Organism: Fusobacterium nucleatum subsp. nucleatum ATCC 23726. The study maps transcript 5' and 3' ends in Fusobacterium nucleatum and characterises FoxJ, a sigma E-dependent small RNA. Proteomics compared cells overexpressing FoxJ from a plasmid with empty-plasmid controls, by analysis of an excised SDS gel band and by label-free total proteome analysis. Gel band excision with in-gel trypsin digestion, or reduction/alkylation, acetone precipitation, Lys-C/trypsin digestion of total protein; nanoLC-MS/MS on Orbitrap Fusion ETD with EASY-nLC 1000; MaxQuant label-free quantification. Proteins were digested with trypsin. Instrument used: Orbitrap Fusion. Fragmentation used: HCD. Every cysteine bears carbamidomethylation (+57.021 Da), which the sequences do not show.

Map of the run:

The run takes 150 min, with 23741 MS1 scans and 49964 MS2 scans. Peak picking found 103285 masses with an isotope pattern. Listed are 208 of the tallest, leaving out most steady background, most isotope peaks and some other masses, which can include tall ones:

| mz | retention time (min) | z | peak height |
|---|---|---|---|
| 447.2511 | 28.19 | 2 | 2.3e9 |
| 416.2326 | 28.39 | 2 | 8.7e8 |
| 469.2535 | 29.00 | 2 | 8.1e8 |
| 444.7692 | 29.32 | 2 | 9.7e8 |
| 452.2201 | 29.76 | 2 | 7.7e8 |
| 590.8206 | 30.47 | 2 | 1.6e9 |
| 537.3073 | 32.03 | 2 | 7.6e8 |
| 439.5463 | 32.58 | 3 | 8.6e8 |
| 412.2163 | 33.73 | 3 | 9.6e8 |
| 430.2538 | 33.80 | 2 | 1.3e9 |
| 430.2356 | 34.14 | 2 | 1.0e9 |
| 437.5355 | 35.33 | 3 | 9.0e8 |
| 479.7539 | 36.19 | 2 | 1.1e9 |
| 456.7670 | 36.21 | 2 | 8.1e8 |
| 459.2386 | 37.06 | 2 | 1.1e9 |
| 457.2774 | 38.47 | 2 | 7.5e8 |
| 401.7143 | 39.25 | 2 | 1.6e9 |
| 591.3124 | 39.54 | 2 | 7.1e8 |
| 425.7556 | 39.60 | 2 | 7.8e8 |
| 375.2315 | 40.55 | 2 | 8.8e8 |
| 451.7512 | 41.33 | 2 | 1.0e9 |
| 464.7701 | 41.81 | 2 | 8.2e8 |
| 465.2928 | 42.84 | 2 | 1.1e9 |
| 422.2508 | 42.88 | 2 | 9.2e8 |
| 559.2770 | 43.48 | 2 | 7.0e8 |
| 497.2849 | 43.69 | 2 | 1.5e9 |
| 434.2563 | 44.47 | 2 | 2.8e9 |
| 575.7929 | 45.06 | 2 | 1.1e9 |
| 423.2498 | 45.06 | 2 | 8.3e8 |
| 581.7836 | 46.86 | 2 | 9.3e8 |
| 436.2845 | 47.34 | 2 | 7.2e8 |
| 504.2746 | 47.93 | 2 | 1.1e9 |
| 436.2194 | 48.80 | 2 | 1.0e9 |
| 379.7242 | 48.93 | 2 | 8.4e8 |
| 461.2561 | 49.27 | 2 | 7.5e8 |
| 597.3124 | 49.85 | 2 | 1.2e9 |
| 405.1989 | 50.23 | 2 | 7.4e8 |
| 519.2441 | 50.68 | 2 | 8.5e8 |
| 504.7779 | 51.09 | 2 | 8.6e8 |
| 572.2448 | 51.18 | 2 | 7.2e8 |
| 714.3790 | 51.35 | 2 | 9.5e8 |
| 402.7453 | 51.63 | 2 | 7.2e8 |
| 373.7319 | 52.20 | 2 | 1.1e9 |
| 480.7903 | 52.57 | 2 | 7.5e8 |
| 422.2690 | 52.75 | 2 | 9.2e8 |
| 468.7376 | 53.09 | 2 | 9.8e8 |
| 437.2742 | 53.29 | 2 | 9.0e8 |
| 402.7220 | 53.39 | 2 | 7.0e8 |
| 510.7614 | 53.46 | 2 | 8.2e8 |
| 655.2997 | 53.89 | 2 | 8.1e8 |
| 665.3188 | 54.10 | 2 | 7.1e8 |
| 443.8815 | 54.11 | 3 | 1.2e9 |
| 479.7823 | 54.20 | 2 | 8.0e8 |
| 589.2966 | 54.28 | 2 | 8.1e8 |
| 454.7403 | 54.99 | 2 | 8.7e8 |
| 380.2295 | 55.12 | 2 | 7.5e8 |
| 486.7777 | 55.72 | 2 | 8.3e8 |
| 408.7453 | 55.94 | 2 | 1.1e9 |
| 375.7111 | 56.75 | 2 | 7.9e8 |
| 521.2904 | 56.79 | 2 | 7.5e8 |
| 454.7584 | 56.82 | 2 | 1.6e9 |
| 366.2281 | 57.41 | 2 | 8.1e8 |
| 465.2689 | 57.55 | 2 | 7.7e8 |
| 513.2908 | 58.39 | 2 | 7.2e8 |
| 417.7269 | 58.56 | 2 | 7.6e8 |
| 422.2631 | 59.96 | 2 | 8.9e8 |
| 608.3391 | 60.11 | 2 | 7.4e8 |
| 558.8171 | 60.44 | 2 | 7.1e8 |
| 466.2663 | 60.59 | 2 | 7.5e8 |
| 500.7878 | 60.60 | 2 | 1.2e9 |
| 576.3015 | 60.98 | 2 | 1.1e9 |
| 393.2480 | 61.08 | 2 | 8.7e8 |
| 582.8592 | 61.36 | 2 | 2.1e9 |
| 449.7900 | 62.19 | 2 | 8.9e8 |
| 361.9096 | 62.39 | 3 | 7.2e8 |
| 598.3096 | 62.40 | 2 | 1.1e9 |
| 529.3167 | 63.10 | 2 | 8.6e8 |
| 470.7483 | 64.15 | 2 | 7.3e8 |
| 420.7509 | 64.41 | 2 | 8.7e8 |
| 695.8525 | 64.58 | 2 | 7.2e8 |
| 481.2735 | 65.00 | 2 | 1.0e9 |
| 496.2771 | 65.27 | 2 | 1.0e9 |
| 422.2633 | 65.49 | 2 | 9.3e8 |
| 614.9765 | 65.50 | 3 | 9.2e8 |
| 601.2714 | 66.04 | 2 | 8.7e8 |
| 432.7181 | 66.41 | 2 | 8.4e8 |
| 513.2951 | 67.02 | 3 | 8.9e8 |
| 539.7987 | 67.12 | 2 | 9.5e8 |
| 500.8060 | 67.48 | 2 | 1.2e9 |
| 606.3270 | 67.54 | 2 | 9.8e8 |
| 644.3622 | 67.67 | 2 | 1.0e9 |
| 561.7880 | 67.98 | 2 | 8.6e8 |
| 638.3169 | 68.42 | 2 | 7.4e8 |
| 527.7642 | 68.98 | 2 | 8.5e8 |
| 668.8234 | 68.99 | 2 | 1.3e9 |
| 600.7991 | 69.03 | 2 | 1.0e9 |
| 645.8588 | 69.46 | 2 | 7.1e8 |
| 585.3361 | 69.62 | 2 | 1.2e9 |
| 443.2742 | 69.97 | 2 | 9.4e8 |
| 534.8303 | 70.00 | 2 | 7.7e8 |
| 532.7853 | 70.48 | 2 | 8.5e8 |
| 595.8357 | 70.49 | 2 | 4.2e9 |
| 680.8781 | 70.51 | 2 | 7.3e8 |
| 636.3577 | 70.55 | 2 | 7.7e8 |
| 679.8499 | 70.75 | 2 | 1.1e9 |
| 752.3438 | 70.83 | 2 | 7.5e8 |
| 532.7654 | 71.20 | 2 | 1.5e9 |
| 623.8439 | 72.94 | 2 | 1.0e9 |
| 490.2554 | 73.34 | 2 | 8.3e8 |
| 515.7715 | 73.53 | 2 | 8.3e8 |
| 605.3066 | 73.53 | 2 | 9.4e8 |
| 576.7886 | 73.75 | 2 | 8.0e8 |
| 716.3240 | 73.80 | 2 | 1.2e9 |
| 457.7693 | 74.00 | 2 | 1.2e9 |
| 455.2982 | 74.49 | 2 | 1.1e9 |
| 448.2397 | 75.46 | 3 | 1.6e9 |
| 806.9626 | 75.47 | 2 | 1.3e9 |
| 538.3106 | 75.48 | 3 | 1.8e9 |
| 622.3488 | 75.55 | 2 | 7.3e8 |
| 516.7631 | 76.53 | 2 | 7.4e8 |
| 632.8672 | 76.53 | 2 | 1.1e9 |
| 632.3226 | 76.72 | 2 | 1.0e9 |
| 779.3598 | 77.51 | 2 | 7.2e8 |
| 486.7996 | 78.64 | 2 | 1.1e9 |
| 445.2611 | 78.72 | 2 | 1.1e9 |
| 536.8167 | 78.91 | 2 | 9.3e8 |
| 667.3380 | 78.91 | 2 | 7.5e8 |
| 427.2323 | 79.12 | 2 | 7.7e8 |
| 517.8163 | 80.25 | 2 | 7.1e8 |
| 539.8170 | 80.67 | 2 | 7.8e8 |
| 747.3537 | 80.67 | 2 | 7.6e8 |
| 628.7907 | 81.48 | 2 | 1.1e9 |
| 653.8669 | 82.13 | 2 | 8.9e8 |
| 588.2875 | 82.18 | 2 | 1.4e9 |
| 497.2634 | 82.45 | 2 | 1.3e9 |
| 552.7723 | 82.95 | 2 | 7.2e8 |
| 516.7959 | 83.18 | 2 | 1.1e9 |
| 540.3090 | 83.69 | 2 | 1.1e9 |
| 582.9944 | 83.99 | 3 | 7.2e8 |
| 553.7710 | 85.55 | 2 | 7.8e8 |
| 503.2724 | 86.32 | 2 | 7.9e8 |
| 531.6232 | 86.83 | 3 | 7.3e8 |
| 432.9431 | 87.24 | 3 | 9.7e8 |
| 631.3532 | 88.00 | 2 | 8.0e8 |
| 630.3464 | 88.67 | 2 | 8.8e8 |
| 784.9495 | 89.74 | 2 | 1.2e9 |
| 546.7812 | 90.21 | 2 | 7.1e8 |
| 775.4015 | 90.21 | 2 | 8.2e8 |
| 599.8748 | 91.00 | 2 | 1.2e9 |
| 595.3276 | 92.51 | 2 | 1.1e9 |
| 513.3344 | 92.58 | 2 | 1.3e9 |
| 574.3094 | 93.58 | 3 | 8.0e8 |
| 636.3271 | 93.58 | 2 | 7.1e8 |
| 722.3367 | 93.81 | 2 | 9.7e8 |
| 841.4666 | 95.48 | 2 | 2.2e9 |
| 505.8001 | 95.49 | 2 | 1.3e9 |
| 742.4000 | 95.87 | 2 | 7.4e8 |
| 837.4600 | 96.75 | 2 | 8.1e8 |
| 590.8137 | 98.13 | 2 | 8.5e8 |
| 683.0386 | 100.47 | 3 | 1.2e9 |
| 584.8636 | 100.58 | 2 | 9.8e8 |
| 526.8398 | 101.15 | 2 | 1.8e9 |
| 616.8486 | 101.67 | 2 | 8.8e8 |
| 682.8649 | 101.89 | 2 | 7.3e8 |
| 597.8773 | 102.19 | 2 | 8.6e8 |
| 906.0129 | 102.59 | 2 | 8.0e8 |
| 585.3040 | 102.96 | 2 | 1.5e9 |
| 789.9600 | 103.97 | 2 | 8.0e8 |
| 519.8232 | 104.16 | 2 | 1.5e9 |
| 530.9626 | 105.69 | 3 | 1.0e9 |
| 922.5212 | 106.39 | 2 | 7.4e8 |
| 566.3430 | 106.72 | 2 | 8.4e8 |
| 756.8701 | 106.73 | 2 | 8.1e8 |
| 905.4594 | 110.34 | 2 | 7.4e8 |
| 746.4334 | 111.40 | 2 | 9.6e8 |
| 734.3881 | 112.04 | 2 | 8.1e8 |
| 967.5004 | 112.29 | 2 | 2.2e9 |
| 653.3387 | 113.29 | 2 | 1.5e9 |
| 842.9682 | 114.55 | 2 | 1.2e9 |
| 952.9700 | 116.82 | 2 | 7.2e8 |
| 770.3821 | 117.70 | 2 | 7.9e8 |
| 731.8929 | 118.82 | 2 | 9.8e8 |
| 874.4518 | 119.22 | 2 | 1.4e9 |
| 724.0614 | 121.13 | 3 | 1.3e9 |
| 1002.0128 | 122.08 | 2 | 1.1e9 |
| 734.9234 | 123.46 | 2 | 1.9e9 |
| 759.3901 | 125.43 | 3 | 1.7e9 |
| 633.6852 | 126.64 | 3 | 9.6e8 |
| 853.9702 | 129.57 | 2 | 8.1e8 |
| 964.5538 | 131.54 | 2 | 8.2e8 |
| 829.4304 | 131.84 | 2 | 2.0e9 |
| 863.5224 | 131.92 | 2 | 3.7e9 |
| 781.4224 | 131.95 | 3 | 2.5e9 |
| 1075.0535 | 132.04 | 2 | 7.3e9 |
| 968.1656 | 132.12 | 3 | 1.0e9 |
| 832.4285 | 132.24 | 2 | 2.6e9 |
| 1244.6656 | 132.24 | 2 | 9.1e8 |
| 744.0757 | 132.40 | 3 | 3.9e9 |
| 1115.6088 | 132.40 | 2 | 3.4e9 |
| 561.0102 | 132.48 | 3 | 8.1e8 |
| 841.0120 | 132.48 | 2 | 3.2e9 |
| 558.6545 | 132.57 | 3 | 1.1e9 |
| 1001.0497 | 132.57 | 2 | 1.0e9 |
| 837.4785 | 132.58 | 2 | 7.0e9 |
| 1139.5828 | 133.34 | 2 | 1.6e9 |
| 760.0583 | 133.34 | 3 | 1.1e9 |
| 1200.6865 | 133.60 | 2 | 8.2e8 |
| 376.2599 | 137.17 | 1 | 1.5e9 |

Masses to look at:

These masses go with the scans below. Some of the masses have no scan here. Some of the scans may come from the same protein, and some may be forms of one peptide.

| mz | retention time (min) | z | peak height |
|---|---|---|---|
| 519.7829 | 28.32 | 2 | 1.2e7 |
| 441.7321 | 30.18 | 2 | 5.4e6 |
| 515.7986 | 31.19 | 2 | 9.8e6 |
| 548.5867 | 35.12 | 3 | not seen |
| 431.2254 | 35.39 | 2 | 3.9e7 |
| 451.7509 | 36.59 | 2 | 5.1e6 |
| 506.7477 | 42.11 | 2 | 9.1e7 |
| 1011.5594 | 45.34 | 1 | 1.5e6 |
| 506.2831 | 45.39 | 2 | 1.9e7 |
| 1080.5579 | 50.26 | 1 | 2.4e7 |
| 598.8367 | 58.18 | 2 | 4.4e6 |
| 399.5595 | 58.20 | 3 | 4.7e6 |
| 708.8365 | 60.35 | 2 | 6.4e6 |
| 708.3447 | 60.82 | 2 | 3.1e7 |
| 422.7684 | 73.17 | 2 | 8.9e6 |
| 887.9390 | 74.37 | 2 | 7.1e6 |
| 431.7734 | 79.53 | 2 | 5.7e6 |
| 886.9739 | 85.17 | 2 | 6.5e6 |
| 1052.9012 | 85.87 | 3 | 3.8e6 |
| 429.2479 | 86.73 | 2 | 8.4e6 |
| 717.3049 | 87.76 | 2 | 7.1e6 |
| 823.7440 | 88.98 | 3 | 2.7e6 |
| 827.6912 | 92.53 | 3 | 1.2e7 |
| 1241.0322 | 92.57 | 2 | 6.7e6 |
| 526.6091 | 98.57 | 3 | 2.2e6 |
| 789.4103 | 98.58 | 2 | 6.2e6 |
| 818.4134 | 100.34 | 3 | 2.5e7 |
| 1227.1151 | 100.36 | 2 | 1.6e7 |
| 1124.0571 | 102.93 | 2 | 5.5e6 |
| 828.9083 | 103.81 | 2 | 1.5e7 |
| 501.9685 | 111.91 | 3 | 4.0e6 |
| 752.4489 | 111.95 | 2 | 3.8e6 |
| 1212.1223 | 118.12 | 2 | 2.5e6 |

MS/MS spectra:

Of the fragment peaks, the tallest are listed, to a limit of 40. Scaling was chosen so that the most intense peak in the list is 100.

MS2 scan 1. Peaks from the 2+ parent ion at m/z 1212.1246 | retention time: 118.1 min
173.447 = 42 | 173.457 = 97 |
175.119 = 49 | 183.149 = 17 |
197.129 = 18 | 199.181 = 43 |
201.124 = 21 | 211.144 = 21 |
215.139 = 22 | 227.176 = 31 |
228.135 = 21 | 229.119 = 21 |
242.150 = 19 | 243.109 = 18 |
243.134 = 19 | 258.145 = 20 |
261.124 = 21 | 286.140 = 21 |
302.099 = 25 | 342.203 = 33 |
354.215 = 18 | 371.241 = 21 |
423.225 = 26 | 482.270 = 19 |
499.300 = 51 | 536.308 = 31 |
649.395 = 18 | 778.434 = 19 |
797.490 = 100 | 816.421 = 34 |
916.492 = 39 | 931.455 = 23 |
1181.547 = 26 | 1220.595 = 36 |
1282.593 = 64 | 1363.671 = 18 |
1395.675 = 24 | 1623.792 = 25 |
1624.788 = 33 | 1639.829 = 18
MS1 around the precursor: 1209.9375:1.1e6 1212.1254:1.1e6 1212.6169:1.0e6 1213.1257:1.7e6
Best match: ILDNQTVYLDENQVEILFEK, 0.90
Marked peaks: a(2) = 199.181, b(2) = 227.176, y(2)-H2O = 258.145, b(3) = 342.203, y(3) = 423.225, y(4) = 536.308, y(5) = 649.395, y(6) = 778.434, y(11) = 1363.671, y(13) = 1639.829
Further peaks fit a co-eluting peptide: LIDGETGIDLITSYDTTDQPVR/2 at m/z 1211.61, with y(1) = 175.119, y(3) = 371.241, y(4) = 499.300, y(7) = 816.421, y(8) = 931.455, y(10) = 1181.547, y(11) = 1282.593, y(12) = 1395.675, y(14) = 1623.792

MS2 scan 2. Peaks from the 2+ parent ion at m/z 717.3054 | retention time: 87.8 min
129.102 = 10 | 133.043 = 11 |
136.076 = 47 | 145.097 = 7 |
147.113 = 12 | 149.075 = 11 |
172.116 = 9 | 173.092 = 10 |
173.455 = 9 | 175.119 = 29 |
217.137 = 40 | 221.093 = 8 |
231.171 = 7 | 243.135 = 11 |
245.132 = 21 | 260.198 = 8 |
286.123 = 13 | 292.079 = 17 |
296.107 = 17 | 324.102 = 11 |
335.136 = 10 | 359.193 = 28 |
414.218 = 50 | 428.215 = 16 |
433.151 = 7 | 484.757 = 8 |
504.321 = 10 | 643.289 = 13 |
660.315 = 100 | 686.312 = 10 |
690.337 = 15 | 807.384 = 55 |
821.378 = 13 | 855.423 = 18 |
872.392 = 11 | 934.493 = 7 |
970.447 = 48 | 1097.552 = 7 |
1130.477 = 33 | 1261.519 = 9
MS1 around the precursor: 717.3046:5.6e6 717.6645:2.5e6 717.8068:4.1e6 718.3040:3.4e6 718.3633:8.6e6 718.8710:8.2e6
Best match: ATMCYFPLCDR, 0.99
Marked peaks: imm C(cam) = 133.043, imm Y = 136.076, a(2) = 145.097, b(2) = 173.092, y(1) = 175.119, b(3)-H2O = 286.123, MC internal = 292.079, CY-CO internal = 296.107, CY internal = 324.102, y(3)-NH3 = 433.151, y(5)-NH3 = 643.289, y(5) = 660.315, y(6) = 807.384, y(7) = 970.447, y(8) = 1130.477, y(9) = 1261.519

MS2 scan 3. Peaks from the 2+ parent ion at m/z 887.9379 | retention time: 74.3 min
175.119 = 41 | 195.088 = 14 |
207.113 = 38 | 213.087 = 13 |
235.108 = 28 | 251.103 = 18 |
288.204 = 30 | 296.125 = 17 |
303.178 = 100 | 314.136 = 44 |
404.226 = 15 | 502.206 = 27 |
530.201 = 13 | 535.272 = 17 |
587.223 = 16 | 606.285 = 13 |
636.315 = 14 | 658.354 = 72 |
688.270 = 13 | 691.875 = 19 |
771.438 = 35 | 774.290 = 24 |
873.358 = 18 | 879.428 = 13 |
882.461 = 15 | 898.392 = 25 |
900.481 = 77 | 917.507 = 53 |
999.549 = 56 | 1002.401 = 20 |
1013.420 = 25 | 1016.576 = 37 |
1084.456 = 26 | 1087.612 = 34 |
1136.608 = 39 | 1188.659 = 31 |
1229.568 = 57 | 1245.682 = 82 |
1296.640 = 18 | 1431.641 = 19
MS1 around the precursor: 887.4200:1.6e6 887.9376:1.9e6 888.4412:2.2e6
Best match: DYNHGTAVSSIIVDGAR, 0.99
Marked peaks: y(1) = 175.119, HG internal = 195.088, a(2) = 251.103, y(3) = 303.178, a(4) = 502.206, b(4) = 530.201, b(5) = 587.223, b(6) = 688.270, y(14)(2+) = 691.875, parent-NH3(2+) = 879.428, y(9)-NH3 = 900.481, y(9) = 917.507, y(10)-NH3 = 999.549, y(10) = 1016.576, y(11) = 1087.612, y(12) = 1188.659, y(13) = 1245.682

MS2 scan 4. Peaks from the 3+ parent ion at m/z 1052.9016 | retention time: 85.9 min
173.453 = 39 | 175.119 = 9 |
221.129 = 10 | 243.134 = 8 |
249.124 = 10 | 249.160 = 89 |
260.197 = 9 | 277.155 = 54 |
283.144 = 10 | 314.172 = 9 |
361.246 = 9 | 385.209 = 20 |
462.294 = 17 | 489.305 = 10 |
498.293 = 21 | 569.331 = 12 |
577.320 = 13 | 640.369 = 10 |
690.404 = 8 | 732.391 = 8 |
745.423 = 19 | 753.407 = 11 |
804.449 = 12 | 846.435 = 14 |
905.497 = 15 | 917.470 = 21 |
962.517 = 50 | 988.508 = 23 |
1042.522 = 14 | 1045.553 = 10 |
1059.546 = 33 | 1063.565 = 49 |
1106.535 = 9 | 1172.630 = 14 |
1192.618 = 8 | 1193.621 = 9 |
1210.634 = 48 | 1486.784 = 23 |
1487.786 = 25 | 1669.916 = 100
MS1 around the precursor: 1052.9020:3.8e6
Best match: unknown

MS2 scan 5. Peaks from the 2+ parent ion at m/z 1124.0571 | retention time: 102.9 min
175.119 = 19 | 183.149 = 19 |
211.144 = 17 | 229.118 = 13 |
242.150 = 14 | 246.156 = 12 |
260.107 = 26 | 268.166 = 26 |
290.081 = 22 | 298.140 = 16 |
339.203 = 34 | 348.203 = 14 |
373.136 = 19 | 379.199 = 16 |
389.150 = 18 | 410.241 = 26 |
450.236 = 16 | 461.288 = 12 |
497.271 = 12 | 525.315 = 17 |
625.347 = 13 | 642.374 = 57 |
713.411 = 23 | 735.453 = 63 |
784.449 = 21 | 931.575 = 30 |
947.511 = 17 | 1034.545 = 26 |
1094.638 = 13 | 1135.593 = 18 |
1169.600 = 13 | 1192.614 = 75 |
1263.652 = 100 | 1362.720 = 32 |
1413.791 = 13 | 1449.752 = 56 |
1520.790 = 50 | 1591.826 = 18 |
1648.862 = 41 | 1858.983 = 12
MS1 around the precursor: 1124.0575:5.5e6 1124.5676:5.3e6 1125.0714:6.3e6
Best match: VCEPLGAASVAGTSYAAPWIAR, 0.90
Marked peaks: y(1) = 175.119, PL-CO internal = 183.149, PL internal = 211.144, LGA internal = 242.150, y(2) = 246.156, b(2) = 260.107, PLG internal = 268.166, CE internal = 290.081, PLGA internal = 339.203, b(3) = 389.150, PLGAA internal = 410.241, PLGAAS internal = 497.271, y(5)-NH3 = 625.347, y(5) = 642.374, y(6) = 713.411, y(7) = 784.449, y(8) = 947.511, y(9) = 1034.545, y(10) = 1135.593, y(11) = 1192.614, y(12) = 1263.652, y(13) = 1362.720, y(14) = 1449.752, y(15) = 1520.790, y(16) = 1591.826, y(17) = 1648.862, y(19) = 1858.983
Further peaks fit a co-eluting peptide: LDEAGIAYGVYYPVPLHLQK/2 at m/z 1123.59, with b(2) = 229.118, y(4) = 525.315, y(6) = 735.453, y(8) = 931.575, y(9) = 1094.638, y(12) = 1413.791

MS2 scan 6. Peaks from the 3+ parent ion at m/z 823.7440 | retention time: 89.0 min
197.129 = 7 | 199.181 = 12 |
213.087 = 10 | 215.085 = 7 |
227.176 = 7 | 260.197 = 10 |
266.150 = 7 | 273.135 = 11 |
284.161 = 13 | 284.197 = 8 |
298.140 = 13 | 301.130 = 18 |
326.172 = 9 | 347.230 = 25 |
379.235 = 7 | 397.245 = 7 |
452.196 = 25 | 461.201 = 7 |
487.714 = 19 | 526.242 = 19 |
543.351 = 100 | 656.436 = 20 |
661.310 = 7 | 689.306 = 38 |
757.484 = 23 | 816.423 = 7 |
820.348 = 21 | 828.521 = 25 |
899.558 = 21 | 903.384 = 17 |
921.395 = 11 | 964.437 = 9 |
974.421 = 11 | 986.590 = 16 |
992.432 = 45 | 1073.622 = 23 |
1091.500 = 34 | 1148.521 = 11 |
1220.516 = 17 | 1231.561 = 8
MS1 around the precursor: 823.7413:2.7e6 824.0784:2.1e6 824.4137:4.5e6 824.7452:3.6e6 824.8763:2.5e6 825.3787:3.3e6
Best match: HYGPAYMTAVGTM[+15.9949]SSAATLPVSLK, 0.99
Marked peaks: PV internal = 197.129, y(2) = 260.197, PVS-H2O internal = 266.150, a(2) = 273.135, PVS internal = 284.161, b(2) = 301.130, y(3) = 347.230, LPVS internal = 397.245, b(8)-H2O(2+) = 452.196, b(8)(2+) = 461.201, b(9)-H2O(2+) = 487.714, b(5) = 526.242, y(5) = 543.351, y(6) = 656.436, a(6) = 661.310, b(6) = 689.306, y(7) = 757.484, b(7) = 820.348, y(8) = 828.521, y(9) = 899.558, b(8)-H2O = 903.384, b(8) = 921.395, a(9) = 964.437, b(9)-H2O = 974.421, y(10) = 986.590, b(9) = 992.432, y(11) = 1073.622, b(10) = 1091.500, b(11) = 1148.521, b(12)-H2O = 1231.561

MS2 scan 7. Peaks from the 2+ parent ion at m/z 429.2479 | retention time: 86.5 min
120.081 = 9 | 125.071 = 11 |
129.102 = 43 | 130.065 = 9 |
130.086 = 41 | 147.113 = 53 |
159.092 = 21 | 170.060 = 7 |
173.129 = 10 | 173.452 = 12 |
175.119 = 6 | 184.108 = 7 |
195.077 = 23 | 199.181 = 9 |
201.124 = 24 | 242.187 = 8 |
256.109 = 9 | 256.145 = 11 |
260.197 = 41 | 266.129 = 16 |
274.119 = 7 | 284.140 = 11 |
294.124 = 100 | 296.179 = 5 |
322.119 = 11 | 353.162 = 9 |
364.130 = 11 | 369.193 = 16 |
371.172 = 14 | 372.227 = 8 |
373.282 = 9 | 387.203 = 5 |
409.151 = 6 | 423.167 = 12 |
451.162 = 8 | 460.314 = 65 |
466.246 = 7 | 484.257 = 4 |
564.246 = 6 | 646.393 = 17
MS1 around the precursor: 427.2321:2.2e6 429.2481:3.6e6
Best match: NPWSLLK, 0.85; else NPWSILK, 0.15
Leucine and isoleucine cannot be told apart here.
Marked peaks for the first candidate: y(1)-H2O = 129.102, y(1)-NH3 = 130.086, y(1) = 147.113, imm W = 159.092, SL-CO internal = 173.129, a(2) = 184.108, b(2)-NH3 = 195.077, SL internal = 201.124, y(2)-H2O = 242.187, WS-H2O internal = 256.109, PW-CO internal = 256.145, y(2) = 260.197, WS internal = 274.119, PW internal = 284.140, PWS-H2O internal = 353.162, WSL-H2O internal = 369.193, PWS internal = 371.172, y(6)(2+) = 372.227, y(3) = 373.282, WSL internal = 387.203, y(4) = 460.314, PWSL internal = 484.257, y(5) = 646.393

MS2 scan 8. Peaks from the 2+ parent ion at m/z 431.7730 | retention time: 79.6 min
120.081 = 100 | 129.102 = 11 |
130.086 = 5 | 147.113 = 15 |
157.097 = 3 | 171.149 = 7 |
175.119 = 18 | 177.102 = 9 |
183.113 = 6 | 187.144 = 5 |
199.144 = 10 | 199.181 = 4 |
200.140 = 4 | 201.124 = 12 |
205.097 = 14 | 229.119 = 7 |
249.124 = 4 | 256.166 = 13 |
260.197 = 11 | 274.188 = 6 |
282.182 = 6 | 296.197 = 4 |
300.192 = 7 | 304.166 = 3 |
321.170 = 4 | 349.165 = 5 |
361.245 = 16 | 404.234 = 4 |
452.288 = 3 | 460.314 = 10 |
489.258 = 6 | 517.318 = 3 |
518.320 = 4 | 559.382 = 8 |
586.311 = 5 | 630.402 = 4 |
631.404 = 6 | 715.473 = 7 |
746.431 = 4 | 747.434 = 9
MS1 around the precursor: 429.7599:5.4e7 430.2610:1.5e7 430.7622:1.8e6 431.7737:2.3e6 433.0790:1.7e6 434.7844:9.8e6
Best match: FGVVVTLK, 0.99
Marked peaks: imm F = 120.081, y(1)-H2O = 129.102, y(1)-NH3 = 130.086, y(1) = 147.113, GV internal = 157.097, VV-CO internal = 171.149, a(2) = 177.102, VT-H2O internal = 183.113, VV internal = 199.144, VT internal = 201.124, b(2) = 205.097, GVV internal = 256.166, y(2) = 260.197, VVT-H2O internal = 282.182, VVT internal = 300.192, b(3) = 304.166, y(3) = 361.245, y(4) = 460.314, y(5) = 559.382, y(7) = 715.473

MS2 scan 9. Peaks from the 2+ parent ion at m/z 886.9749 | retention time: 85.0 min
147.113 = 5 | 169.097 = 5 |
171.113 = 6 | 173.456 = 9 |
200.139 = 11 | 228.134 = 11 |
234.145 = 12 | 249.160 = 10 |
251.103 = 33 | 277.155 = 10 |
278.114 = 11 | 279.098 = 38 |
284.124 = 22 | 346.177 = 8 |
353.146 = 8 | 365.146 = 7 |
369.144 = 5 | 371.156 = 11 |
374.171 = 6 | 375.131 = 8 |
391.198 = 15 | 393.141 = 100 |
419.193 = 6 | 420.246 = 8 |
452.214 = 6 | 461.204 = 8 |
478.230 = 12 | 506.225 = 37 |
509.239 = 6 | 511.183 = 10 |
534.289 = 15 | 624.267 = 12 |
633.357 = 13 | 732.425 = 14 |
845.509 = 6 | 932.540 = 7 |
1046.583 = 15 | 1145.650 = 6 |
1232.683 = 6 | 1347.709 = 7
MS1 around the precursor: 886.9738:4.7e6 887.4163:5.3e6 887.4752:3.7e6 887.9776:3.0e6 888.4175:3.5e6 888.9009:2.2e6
Best match: IGSPADSVNSIVVNSVSK, 0.99
Marked peaks: y(1) = 147.113, b(2) = 171.113, y(2) = 234.145, PAD internal = 284.124, SPAD internal = 371.156, y(4) = 420.246, y(5) = 534.289, y(6) = 633.357, y(7) = 732.425, y(8) = 845.509, y(9) = 932.540, y(10) = 1046.583, y(11) = 1145.650, y(12) = 1232.683, y(13) = 1347.709

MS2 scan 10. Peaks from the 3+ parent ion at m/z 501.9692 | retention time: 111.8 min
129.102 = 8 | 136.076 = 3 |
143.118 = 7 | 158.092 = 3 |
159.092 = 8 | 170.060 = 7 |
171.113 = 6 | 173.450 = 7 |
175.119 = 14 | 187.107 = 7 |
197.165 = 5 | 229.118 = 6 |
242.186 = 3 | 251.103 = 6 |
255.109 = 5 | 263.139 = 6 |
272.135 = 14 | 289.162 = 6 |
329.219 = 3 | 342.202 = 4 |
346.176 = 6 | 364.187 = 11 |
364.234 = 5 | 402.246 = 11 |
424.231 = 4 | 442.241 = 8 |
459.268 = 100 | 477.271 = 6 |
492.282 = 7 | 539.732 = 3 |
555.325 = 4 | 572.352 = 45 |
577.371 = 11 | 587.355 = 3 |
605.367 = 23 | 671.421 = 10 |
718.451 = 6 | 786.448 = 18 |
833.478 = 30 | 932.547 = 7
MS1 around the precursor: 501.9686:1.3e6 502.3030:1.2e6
Best match: KLSYLIDVLGLNR, 0.99
Marked peaks: imm Y = 136.076, LG-CO internal = 143.118, y(1)-NH3 = 158.092, LG internal = 171.113, y(1) = 175.119, ID internal = 229.118, b(2) = 242.186, SY internal = 251.103, y(2)-NH3 = 272.135, y(2) = 289.162, b(3) = 329.219, LID internal = 342.202, LSY-H2O internal = 346.176, LSY internal = 364.187, y(3) = 402.246, y(4)-NH3 = 442.241, y(4) = 459.268, LSYL internal = 477.271, b(4) = 492.282, y(5)-NH3 = 555.325, y(5) = 572.352, a(5) = 577.371, b(5)-H2O = 587.355, b(5) = 605.367, y(6) = 671.421, b(6) = 718.451, y(7) = 786.448, b(7) = 833.478, b(8) = 932.547

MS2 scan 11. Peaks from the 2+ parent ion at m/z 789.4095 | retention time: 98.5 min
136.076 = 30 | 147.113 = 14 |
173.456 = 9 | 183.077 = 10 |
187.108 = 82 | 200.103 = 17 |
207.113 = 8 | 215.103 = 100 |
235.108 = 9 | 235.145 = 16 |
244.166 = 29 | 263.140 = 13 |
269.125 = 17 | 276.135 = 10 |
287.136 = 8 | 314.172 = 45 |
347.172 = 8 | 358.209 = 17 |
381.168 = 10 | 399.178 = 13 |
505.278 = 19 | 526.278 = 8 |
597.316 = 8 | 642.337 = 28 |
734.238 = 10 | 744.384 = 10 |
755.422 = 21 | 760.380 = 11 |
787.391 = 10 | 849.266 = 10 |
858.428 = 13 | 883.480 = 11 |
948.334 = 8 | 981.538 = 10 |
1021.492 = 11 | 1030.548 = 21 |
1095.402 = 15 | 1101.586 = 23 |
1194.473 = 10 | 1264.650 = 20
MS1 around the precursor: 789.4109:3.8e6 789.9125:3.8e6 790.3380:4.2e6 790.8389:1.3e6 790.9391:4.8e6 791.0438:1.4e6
Best match: DVVYAFQLHFNPK, 0.99
Marked peaks: imm Y = 136.076, y(1) = 147.113, a(2) = 187.108, YA-CO internal = 207.113, b(2) = 215.103, YA internal = 235.108, VY-CO internal = 235.145, y(2) = 244.166, VY internal = 263.140, FQ internal = 276.135, b(3) = 314.172, AFQ internal = 347.172, y(3) = 358.209, HFN internal = 399.178, y(4) = 505.278, FQLH internal = 526.278, y(5) = 642.337, y(6) = 755.422, y(7) = 883.480, y(8) = 1030.548, y(9) = 1101.586, y(10) = 1264.650

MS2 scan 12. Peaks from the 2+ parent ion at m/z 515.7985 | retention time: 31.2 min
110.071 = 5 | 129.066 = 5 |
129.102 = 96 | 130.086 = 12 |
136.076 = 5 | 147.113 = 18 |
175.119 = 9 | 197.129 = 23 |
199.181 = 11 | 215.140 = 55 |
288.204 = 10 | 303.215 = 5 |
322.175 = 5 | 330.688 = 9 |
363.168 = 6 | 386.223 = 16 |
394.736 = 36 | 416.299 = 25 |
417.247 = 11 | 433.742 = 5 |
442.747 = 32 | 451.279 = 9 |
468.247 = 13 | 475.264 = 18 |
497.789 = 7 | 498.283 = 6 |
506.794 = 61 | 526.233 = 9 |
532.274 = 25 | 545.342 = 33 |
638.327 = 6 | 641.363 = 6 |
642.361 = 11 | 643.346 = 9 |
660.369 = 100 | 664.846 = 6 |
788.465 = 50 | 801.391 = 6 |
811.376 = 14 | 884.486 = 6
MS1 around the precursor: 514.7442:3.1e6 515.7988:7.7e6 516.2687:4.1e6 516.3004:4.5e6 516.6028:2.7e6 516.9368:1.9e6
Best match: EIKDELRK, 0.99
Marked peaks: y(1)-H2O = 129.102, y(1)-NH3 = 130.086, y(1) = 147.113, a(2) = 215.140, y(2) = 303.215, y(5)-NH3(2+) = 322.175, y(5)(2+) = 330.688, y(6)-NH3(2+) = 386.223, y(6)(2+) = 394.736, y(3) = 416.299, b(7)-H2O(2+) = 433.742, b(7)(2+) = 442.747, y(7)(2+) = 451.279, b(4)-H2O = 468.247, parent-H2O(2+) = 506.794, y(4) = 545.342, y(5)-H2O = 642.361, y(5)-NH3 = 643.346, y(5) = 660.369, y(6) = 788.465, b(7) = 884.486

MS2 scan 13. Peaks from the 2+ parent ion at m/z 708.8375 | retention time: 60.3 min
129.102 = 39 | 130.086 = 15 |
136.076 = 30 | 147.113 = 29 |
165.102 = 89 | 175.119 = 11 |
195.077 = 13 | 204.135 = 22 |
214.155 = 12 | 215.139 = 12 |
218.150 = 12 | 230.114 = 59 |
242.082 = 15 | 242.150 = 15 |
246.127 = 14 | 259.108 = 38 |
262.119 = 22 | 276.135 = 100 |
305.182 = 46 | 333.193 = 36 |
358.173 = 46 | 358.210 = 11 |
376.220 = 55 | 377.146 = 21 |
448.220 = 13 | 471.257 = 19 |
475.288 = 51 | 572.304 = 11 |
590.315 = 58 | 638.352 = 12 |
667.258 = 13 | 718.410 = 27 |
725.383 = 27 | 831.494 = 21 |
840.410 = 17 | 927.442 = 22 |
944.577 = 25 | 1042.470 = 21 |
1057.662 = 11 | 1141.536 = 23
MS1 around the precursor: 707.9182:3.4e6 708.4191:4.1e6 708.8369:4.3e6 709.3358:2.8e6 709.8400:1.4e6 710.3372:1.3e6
Best match: FQVDSN[+0.9840]SYVATGK, 0.99
Marked peaks: y(1)-H2O = 129.102, y(1)-NH3 = 130.086, imm Y = 136.076, y(1) = 147.113, y(2) = 204.135, ATG internal = 230.114, b(2)-NH3 = 259.108, b(2) = 276.135, y(3) = 305.182, b(3)-NH3 = 358.173, y(4)-H2O = 358.210, y(4) = 376.220, y(5) = 475.288, y(6) = 638.352, y(7) = 725.383, y(8) = 840.410, y(9) = 927.442, y(10) = 1042.470, y(11) = 1141.536

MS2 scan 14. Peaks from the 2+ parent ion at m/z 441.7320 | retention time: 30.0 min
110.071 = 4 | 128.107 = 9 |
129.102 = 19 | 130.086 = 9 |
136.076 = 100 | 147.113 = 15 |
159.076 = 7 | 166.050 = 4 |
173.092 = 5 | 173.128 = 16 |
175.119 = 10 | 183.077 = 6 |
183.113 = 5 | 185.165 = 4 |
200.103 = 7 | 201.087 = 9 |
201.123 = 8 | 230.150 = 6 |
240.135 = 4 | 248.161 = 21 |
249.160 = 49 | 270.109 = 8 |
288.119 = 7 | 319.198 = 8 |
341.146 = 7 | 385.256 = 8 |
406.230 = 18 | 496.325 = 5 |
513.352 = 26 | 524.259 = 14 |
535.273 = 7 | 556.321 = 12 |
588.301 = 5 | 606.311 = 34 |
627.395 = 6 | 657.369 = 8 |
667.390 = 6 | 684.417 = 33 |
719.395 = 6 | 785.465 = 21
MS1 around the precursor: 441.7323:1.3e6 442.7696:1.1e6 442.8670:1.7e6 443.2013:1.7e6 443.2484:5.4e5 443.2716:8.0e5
Best match: YIAESATK, 0.99
Marked peaks: y(1)-H2O = 129.102, y(1)-NH3 = 130.086, imm Y = 136.076, y(1) = 147.113, SA internal = 159.076, AT internal = 173.092, AE-H2O internal = 183.077, AE internal = 201.087, y(2)-H2O = 230.150, y(2) = 248.161, a(2) = 249.160, AES-H2O internal = 270.109, AES internal = 288.119, y(3) = 319.198, y(4) = 406.230, y(5) = 535.273, y(6)-H2O = 588.301, y(6) = 606.311, y(7) = 719.395

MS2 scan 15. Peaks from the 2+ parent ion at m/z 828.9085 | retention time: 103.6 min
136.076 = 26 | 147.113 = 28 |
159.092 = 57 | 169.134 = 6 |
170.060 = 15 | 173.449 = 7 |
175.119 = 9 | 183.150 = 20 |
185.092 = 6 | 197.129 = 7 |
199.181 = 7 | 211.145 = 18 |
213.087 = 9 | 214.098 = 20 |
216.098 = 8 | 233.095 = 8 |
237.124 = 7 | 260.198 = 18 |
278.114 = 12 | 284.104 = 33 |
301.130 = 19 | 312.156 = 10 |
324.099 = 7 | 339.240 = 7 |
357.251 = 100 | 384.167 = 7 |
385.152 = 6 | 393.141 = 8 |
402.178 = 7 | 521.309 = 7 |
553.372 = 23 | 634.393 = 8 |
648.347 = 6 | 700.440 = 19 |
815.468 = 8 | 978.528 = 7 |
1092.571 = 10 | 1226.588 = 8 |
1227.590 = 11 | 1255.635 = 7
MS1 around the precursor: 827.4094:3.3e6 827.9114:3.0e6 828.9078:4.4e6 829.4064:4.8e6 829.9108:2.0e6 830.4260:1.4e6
Best match: WNTYNYDFPVPLK, 0.99
Marked peaks: imm Y = 136.076, y(1) = 147.113, imm W = 159.092, PV-CO internal = 169.134, PL-CO internal = 183.150, PV internal = 197.129, PL internal = 211.145, NT internal = 216.098, y(2) = 260.198, YN internal = 278.114, b(2)-NH3 = 284.104, b(2) = 301.130, y(3)-H2O = 339.240, y(3) = 357.251, b(3)-H2O = 384.167, b(3)-NH3 = 385.152, NYD internal = 393.141, b(3) = 402.178, y(5) = 553.372, y(6) = 700.440, y(7) = 815.468, y(8) = 978.528, y(9) = 1092.571, y(10) = 1255.635

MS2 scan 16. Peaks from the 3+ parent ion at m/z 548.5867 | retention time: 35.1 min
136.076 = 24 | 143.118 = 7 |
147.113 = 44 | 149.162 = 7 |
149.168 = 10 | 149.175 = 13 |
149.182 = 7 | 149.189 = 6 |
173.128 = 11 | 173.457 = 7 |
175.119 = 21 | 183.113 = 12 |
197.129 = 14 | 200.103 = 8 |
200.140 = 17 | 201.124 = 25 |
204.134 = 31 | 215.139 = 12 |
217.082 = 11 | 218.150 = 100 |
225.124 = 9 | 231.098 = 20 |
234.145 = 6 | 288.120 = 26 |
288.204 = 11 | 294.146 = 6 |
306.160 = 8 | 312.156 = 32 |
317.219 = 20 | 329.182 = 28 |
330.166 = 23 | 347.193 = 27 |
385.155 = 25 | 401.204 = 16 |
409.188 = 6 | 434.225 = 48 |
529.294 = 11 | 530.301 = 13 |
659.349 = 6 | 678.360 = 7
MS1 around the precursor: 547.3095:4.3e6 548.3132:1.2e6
Best match: no reliable match

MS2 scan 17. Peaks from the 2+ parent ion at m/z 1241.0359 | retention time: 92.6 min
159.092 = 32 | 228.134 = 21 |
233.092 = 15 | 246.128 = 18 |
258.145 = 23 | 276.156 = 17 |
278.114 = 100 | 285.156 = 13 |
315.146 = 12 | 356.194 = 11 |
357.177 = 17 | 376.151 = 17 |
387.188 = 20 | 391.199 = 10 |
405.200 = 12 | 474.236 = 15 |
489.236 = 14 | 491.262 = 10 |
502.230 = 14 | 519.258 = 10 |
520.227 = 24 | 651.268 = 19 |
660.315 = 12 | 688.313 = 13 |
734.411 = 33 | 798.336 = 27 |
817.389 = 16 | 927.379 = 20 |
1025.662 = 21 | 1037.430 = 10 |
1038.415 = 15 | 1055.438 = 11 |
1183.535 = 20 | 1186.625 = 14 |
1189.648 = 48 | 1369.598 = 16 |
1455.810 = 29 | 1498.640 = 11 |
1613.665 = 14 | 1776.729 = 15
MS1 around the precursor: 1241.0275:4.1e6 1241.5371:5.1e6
Best match: YNIGAWYDEADKQEFMDEEK, 0.99
Marked peaks: imm W = 159.092, NI internal = 228.134, y(2)-H2O = 258.145, y(2) = 276.156, b(2) = 278.114, NIG internal = 285.156, GAW internal = 315.146, NIGA internal = 356.194, y(3)-H2O = 387.188, b(3) = 391.199, y(3) = 405.200, a(5) = 491.262, b(5)-NH3 = 502.230, b(5) = 519.258, y(4) = 520.227, y(5) = 651.268, b(6)-NH3 = 688.313, y(6) = 798.336, y(7) = 927.379, y(8)-H2O = 1037.430, y(8)-NH3 = 1038.415, y(8) = 1055.438, y(9) = 1183.535, y(11) = 1369.598, y(12) = 1498.640, y(13) = 1613.665, y(14) = 1776.729

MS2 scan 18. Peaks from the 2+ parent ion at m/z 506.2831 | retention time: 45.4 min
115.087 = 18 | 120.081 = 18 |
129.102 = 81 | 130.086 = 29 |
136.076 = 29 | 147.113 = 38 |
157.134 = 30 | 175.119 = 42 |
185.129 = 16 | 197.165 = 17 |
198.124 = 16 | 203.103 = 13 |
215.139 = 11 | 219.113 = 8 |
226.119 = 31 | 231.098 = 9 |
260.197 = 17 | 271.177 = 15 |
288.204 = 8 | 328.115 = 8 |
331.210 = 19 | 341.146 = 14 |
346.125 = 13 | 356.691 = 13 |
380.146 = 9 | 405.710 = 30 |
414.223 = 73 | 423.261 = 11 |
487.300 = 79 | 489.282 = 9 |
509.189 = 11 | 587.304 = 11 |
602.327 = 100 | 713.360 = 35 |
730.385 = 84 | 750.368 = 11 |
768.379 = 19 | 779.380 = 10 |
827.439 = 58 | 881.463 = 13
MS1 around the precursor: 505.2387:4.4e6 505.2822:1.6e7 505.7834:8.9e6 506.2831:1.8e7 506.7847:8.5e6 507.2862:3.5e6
Best match: LAPQDGVGVR, 0.99
Marked peaks: a(2) = 157.134, y(1) = 175.119, b(2) = 185.129, PQ-CO internal = 198.124, PQ internal = 226.119, y(3) = 331.210, PQD internal = 341.146, y(7)-H2O(2+) = 356.691, y(8)-NH3(2+) = 405.710, y(8)(2+) = 414.223, y(5) = 487.300, y(6) = 602.327, y(7)-NH3 = 713.360, y(7) = 730.385, y(8) = 827.439
Further peaks fit a co-eluting peptide: KIETDYIK/2 at m/z 505.28, with y(1) = 147.113, y(2) = 260.197, y(3) = 423.261, b(5) = 587.304, b(6) = 750.368, y(6) = 768.379, y(7) = 881.463

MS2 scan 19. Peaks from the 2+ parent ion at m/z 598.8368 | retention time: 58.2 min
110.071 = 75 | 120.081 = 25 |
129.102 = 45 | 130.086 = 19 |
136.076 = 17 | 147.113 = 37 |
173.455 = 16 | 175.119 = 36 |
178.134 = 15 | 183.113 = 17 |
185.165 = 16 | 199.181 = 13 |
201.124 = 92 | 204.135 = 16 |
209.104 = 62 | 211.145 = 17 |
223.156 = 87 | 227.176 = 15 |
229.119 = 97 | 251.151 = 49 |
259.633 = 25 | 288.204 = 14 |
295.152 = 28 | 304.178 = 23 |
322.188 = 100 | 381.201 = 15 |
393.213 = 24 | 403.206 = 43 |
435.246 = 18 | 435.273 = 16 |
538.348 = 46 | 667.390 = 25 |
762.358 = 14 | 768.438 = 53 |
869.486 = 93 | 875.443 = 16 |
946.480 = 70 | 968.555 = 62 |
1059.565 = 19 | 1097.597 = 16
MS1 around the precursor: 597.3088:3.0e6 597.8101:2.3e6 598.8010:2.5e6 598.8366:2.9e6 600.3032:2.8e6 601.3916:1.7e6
Best match: VEVTTEHLLR, 0.99
Marked peaks: imm H = 110.071, y(1) = 175.119, LL-CO internal = 199.181, a(2) = 201.124, LL internal = 227.176, b(2) = 229.119, y(2) = 288.204, y(7)(2+) = 435.246, y(4) = 538.348, y(5) = 667.390, y(6) = 768.438, y(7) = 869.486, y(8) = 968.555, y(9) = 1097.597
Further peaks fit a co-eluting peptide: HIAIIMDGNGR/2 at m/z 598.81, with b(2) = 251.151, b(3) = 322.188, y(4) = 403.206, b(4) = 435.273, y(7) = 762.358, y(8) = 875.443, y(9) = 946.480, y(10) = 1059.565

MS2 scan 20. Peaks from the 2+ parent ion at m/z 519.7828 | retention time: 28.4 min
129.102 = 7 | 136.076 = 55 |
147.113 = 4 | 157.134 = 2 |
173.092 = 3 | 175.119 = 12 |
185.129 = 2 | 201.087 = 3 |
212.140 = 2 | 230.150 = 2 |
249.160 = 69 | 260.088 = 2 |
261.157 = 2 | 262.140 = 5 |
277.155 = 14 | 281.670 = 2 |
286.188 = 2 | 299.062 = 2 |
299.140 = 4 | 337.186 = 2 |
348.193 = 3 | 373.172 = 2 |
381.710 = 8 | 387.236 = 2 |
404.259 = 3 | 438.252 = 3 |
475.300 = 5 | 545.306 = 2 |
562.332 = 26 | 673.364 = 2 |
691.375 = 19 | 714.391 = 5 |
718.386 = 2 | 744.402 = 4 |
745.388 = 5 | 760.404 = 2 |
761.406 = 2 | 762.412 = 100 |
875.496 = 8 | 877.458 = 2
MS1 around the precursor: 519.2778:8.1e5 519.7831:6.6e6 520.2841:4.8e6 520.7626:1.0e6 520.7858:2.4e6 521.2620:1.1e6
Compared with scan 14, the neutral mass is about 156.10 Da heavier. Shifted by that mass: scan 14's y(2) to 404.259 (y(3) here), y(3) to 475.300 (y(4) here), y(4) to 562.332 (y(5) here), y(5) to 691.375 (y(6) here), y(6) to 762.412 (y(7) here).
Best match: YIAESATKR, 0.99
Marked peaks: imm Y = 136.076, IA-CO internal = 157.134, AT internal = 173.092, y(1) = 175.119, IA internal = 185.129, AE internal = 201.087, TK-H2O internal = 212.140, TK internal = 230.150, a(2) = 249.160, b(2) = 277.155, y(5)(2+) = 281.670, y(2)-NH3 = 286.188, y(6)-H2O(2+) = 337.186, b(3) = 348.193, y(7)(2+) = 381.710, y(3)-NH3 = 387.236, y(3) = 404.259, y(8)(2+) = 438.252, y(4) = 475.300, y(5)-NH3 = 545.306, y(5) = 562.332, y(6)-H2O = 673.364, y(6) = 691.375, y(7)-H2O = 744.402, y(7)-NH3 = 745.388, y(7) = 762.412, y(8) = 875.496

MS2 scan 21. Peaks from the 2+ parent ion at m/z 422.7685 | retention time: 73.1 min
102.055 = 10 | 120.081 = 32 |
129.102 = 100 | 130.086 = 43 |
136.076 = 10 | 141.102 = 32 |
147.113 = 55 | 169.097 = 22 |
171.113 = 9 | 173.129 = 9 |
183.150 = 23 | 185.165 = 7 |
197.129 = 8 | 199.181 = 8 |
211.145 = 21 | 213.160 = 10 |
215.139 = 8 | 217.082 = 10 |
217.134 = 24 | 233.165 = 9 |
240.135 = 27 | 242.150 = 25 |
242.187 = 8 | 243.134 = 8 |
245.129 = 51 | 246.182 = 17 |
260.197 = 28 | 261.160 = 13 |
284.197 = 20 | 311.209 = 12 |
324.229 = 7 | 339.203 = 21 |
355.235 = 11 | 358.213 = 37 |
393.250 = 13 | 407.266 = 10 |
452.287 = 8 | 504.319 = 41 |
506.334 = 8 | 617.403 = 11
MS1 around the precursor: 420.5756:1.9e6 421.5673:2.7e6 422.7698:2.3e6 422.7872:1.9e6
Best match: QLPVFLK, 0.98
Marked peaks: imm F = 120.081, y(1)-H2O = 129.102, y(1)-NH3 = 130.086, y(1) = 147.113, b(2) = 242.150, y(2)-H2O = 242.187, y(2) = 260.197, a(3) = 311.209, b(3) = 339.203, y(3) = 407.266, y(4) = 506.334

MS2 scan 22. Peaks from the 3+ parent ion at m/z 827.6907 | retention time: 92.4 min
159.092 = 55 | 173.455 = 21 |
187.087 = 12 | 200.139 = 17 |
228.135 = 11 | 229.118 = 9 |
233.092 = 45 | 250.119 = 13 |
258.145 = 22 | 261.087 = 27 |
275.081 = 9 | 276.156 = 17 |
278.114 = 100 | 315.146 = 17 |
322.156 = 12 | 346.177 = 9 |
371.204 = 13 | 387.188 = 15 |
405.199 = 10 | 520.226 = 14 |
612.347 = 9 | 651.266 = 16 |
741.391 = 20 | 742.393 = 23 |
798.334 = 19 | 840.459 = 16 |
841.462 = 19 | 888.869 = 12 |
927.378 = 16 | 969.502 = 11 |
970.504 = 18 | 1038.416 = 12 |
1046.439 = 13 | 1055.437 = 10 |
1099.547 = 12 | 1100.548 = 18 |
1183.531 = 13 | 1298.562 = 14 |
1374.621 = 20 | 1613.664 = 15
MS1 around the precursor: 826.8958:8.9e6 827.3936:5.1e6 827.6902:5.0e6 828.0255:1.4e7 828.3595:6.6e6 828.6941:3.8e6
The same neutral mass as scan 17, in a different charge state and at about the same time. The peaks in common include that scan's y(3), y(4), y(5), y(6), y(7), y(8), y(9) and y(13).
Best match: YNIGAWYDEADKQEFMDEEK, 0.99
Marked peaks: imm W = 159.092, NI-CO internal = 200.139, NI internal = 228.135, a(2) = 250.119, y(2)-H2O = 258.145, b(2)-NH3 = 261.087, y(2) = 276.156, b(2) = 278.114, GAW internal = 315.146, y(3)-H2O = 387.188, y(3) = 405.199, y(4) = 520.226, y(5) = 651.266, y(6) = 798.334, y(14)(2+) = 888.869, y(7) = 927.378, y(8)-NH3 = 1038.416, y(8) = 1055.437, y(9) = 1183.531, y(10) = 1298.562, y(13) = 1613.664

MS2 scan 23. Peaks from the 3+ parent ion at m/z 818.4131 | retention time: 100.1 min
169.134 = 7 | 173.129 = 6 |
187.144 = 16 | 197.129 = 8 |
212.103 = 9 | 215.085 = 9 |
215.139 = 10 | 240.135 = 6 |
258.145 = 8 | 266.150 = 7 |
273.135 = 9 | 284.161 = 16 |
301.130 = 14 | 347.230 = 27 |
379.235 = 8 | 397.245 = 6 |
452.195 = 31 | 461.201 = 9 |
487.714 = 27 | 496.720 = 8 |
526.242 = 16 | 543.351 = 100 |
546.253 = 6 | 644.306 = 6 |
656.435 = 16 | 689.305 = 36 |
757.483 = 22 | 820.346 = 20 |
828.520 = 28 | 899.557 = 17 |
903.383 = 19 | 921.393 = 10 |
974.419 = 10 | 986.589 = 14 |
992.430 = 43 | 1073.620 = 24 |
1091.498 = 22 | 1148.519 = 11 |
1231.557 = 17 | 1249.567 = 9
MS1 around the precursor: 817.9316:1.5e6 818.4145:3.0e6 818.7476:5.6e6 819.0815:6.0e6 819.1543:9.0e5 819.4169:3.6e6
Relative to scan 6, this peptide measures about 15.99 Da lighter. The peaks in common include scan 6's y(3), y(5), y(6), y(7), y(8), y(9), y(10) and y(11).
Best match: HYGPAYMTAVGTMSSAATLPVSLK, 0.99
Marked peaks: PV-CO internal = 169.134, PV internal = 197.129, y(4)-NH3(2+) = 215.139, VGT-H2O internal = 240.135, VGT internal = 258.145, PVS-H2O internal = 266.150, a(2) = 273.135, PVS internal = 284.161, b(2) = 301.130, y(3) = 347.230, LPVS internal = 397.245, b(8)-H2O(2+) = 452.195, b(8)(2+) = 461.201, b(9)-H2O(2+) = 487.714, b(9)(2+) = 496.720, b(5) = 526.242, y(5) = 543.351, b(10)(2+) = 546.253, y(6) = 656.435, b(6) = 689.305, y(7) = 757.483, b(7) = 820.346, y(8) = 828.520, y(9) = 899.557, b(8)-H2O = 903.383, b(8) = 921.393, b(9)-H2O = 974.419, y(10) = 986.589, b(9) = 992.430, y(11) = 1073.620, b(10) = 1091.498, b(11) = 1148.519, b(12)-H2O = 1231.557, b(12) = 1249.567

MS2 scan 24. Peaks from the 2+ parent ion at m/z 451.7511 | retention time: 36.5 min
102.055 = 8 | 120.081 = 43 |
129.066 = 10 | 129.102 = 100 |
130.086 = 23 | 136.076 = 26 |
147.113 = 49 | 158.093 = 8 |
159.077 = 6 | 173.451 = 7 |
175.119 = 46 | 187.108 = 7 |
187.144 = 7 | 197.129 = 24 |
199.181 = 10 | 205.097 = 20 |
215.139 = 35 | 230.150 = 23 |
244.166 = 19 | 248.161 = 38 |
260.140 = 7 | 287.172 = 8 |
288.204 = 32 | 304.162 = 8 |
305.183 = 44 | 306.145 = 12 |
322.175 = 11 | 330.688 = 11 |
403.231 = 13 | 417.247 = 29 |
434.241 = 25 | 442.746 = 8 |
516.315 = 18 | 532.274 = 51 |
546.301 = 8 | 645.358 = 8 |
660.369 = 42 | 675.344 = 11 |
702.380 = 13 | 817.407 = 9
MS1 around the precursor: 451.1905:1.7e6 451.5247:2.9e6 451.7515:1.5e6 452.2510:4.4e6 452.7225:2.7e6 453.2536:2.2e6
Relative to scan 12, the neutral mass is about 128.09 Da lighter. Shifted by that mass: scan 12's y(2) to 175.119 (y(1) here), y(3) to 288.204 (y(2) here), y(4) to 417.247 (y(3) here), y(5) to 532.274 (y(4) here), y(6) to 660.369 (y(5) here).
Best match: EIKDELR, 0.98
Marked peaks: a(1) = 102.055, y(1)-NH3 = 158.093, y(1) = 175.119, a(2) = 215.139, y(2) = 288.204, y(5)-NH3(2+) = 322.175, y(5)(2+) = 330.688, y(3) = 417.247, parent-H2O(2+) = 442.746, y(4) = 532.274, y(5) = 660.369

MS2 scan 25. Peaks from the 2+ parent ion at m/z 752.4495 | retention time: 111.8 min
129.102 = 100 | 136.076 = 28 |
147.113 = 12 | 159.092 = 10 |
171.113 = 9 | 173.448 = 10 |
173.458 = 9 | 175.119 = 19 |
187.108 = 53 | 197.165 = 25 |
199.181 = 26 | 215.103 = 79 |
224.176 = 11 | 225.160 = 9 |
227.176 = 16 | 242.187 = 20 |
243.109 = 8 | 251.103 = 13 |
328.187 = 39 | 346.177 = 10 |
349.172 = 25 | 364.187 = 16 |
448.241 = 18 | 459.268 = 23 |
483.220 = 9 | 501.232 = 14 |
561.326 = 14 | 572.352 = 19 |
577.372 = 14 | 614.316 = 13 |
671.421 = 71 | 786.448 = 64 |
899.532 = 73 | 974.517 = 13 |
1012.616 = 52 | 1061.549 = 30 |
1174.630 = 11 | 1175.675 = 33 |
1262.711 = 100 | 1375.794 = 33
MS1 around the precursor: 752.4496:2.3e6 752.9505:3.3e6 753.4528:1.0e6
The same neutral mass as scan 10, at another charge and at about the same time. Recurring here: that scan's b(2), y(1), y(4), y(5), y(6) and y(7).
Best match: KLSYLIDVLGLNR, 0.99
Marked peaks: imm Y = 136.076, LG internal = 171.113, y(1) = 175.119, DV-CO internal = 187.108, LI-CO internal = 199.181, DV internal = 215.103, b(2)-H2O = 224.176, b(2)-NH3 = 225.160, LI internal = 227.176, b(2) = 242.187, SY internal = 251.103, IDV internal = 328.187, LSY-H2O internal = 346.177, LSY internal = 364.187, y(4) = 459.268, y(5) = 572.352, y(6) = 671.421, y(7) = 786.448, y(8) = 899.532, y(9) = 1012.616, y(10) = 1175.675, y(11) = 1262.711, y(12) = 1375.794

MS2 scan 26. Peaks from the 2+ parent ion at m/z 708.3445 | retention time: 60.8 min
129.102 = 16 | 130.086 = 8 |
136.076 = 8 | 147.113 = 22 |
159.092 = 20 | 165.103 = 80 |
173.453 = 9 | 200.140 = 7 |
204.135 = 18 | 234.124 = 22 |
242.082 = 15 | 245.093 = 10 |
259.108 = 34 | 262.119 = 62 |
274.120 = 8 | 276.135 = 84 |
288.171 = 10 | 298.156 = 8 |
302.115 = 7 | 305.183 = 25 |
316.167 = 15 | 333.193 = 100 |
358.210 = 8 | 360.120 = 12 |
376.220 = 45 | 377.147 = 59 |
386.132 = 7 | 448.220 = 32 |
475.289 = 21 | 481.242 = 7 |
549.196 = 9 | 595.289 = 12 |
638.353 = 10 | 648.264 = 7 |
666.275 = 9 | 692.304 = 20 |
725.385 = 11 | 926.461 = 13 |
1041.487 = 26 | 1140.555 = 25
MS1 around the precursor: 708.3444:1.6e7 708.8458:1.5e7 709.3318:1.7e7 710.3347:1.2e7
Against scan 13, this peptide measures about 0.99 Da lighter. Recurring here: that scan's b(2), y(1), y(2), y(3), y(4), y(5), y(6) and y(7). Moved by the same mass: that scan's y(9) to 926.461, y(10) to 1041.487, y(11) to 1140.555.
Best match: FQVDSNSYVATGK, 0.99
Marked peaks: y(1)-H2O = 129.102, y(1)-NH3 = 130.086, imm Y = 136.076, y(1) = 147.113, y(2) = 204.135, b(2)-NH3 = 259.108, b(2) = 276.135, y(3) = 305.183, y(4)-H2O = 358.210, y(4) = 376.220, y(5) = 475.289, y(6) = 638.353, y(7) = 725.385, y(9) = 926.461, y(10) = 1041.487, y(11) = 1140.555

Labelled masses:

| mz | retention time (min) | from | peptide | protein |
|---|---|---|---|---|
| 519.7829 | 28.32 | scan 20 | YIAESATKR | Peptidase S8/S53 domain-containing protein (D5RFJ8) |
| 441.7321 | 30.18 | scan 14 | YIAESATK | Peptidase S8/S53 domain-containing protein (D5RFJ8) |
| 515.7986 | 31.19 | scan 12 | EIKDELRK | amiD |
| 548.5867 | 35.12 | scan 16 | not assigned | - |
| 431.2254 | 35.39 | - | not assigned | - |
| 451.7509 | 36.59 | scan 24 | EIKDELR | amiD |
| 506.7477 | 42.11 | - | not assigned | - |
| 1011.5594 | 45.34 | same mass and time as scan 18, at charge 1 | LAPQDGVGVR | Peptidase S8/S53 domain-containing protein (D5RFJ8) |
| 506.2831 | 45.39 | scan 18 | LAPQDGVGVR | Peptidase S8/S53 domain-containing protein (D5RFJ8) |
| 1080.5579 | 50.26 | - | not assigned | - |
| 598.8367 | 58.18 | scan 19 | VEVTTEHLLR | Peptidase S8/S53 domain-containing protein (D5RFJ8) |
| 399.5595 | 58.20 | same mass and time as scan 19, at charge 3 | VEVTTEHLLR | Peptidase S8/S53 domain-containing protein (D5RFJ8) |
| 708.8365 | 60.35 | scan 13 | FQVDSN[+0.9840]SYVATGK | amiD |
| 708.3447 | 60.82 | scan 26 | FQVDSNSYVATGK | amiD |
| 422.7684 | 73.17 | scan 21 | QLPVFLK | Transporter, dicarboxylate/amino acid:cation Na+/H+ symporter family protein (D5RCE8) |
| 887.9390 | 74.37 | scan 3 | DYNHGTAVSSIIVDGAR | Peptidase S8/S53 domain-containing protein (D5RFJ8) |
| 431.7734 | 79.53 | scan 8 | FGVVVTLK | Peptidase S8/S53 domain-containing protein (D5RFJ8) |
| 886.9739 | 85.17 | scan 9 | IGSPADSVNSIVVNSVSK | Peptidase S8/S53 domain-containing protein (D5RFJ8) |
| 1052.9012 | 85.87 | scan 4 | not assigned | - |
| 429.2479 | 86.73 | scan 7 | NPWSLLK | Transporter, dicarboxylate/amino acid:cation Na+/H+ symporter family protein (D5RCE8) |
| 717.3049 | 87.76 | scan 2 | ATMCYFPLCDR | Peptidase S8/S53 domain-containing protein (D5RFJ8) |
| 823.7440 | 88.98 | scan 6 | HYGPAYMTAVGTM[+15.9949]SSAATLPVSLK | Transporter, dicarboxylate/amino acid:cation Na+/H+ symporter family protein (D5RCE8) |
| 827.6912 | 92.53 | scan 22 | YNIGAWYDEADKQEFMDEEK | amiD |
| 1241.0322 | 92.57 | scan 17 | YNIGAWYDEADKQEFMDEEK | amiD |
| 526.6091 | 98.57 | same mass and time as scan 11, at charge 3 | DVVYAFQLHFNPK | amiD |
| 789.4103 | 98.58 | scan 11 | DVVYAFQLHFNPK | amiD |
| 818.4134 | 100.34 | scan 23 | HYGPAYMTAVGTMSSAATLPVSLK | Transporter, dicarboxylate/amino acid:cation Na+/H+ symporter family protein (D5RCE8) |
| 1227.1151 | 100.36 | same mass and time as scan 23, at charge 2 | HYGPAYMTAVGTMSSAATLPVSLK | Transporter, dicarboxylate/amino acid:cation Na+/H+ symporter family protein (D5RCE8) |
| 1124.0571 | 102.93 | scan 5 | VCEPLGAASVAGTSYAAPWIAR | Peptidase S8/S53 domain-containing protein (D5RFJ8) |
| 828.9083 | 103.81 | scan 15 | WNTYNYDFPVPLK | Peptidase S8/S53 domain-containing protein (D5RFJ8) |
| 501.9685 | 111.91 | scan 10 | KLSYLIDVLGLNR | Peptidase S8/S53 domain-containing protein (D5RFJ8) |
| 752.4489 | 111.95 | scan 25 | KLSYLIDVLGLNR | Peptidase S8/S53 domain-containing protein (D5RFJ8) |
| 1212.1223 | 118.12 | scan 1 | ILDNQTVYLDENQVEILFEK | Peptidase S8/S53 domain-containing protein (D5RFJ8) |

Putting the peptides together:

- Scans 1, 2, 3, 5, 8, 9, 10, 14, 15, 18, 19, 20 and 25: 12 peptides of Peptidase S8/S53 domain-containing protein (HMPREF0397_1983, D5RFJ8). These scans cover residues 30-39, 213-232, 305-321, 416-433, 468-502, 559-571, 581-591, 653-661 and 683-700 of its 744 residues.
- Scans 6, 7, 21 and 23: 3 peptides of Transporter, dicarboxylate/amino acid:cation Na+/H+ symporter family protein (HMPREF0397_0883, D5RCE8). These scans cover residues 195-201 and 228-258 of its 390 residues.
- Scans 11, 12, 13, 17, 22, 24 and 26: 5 peptides of N-acetylmuramoyl-L-alanine amidase (amiD, D5RC64). These scans cover residues 50-62, 215-234, 242-249 and 266-278 of its 301 residues.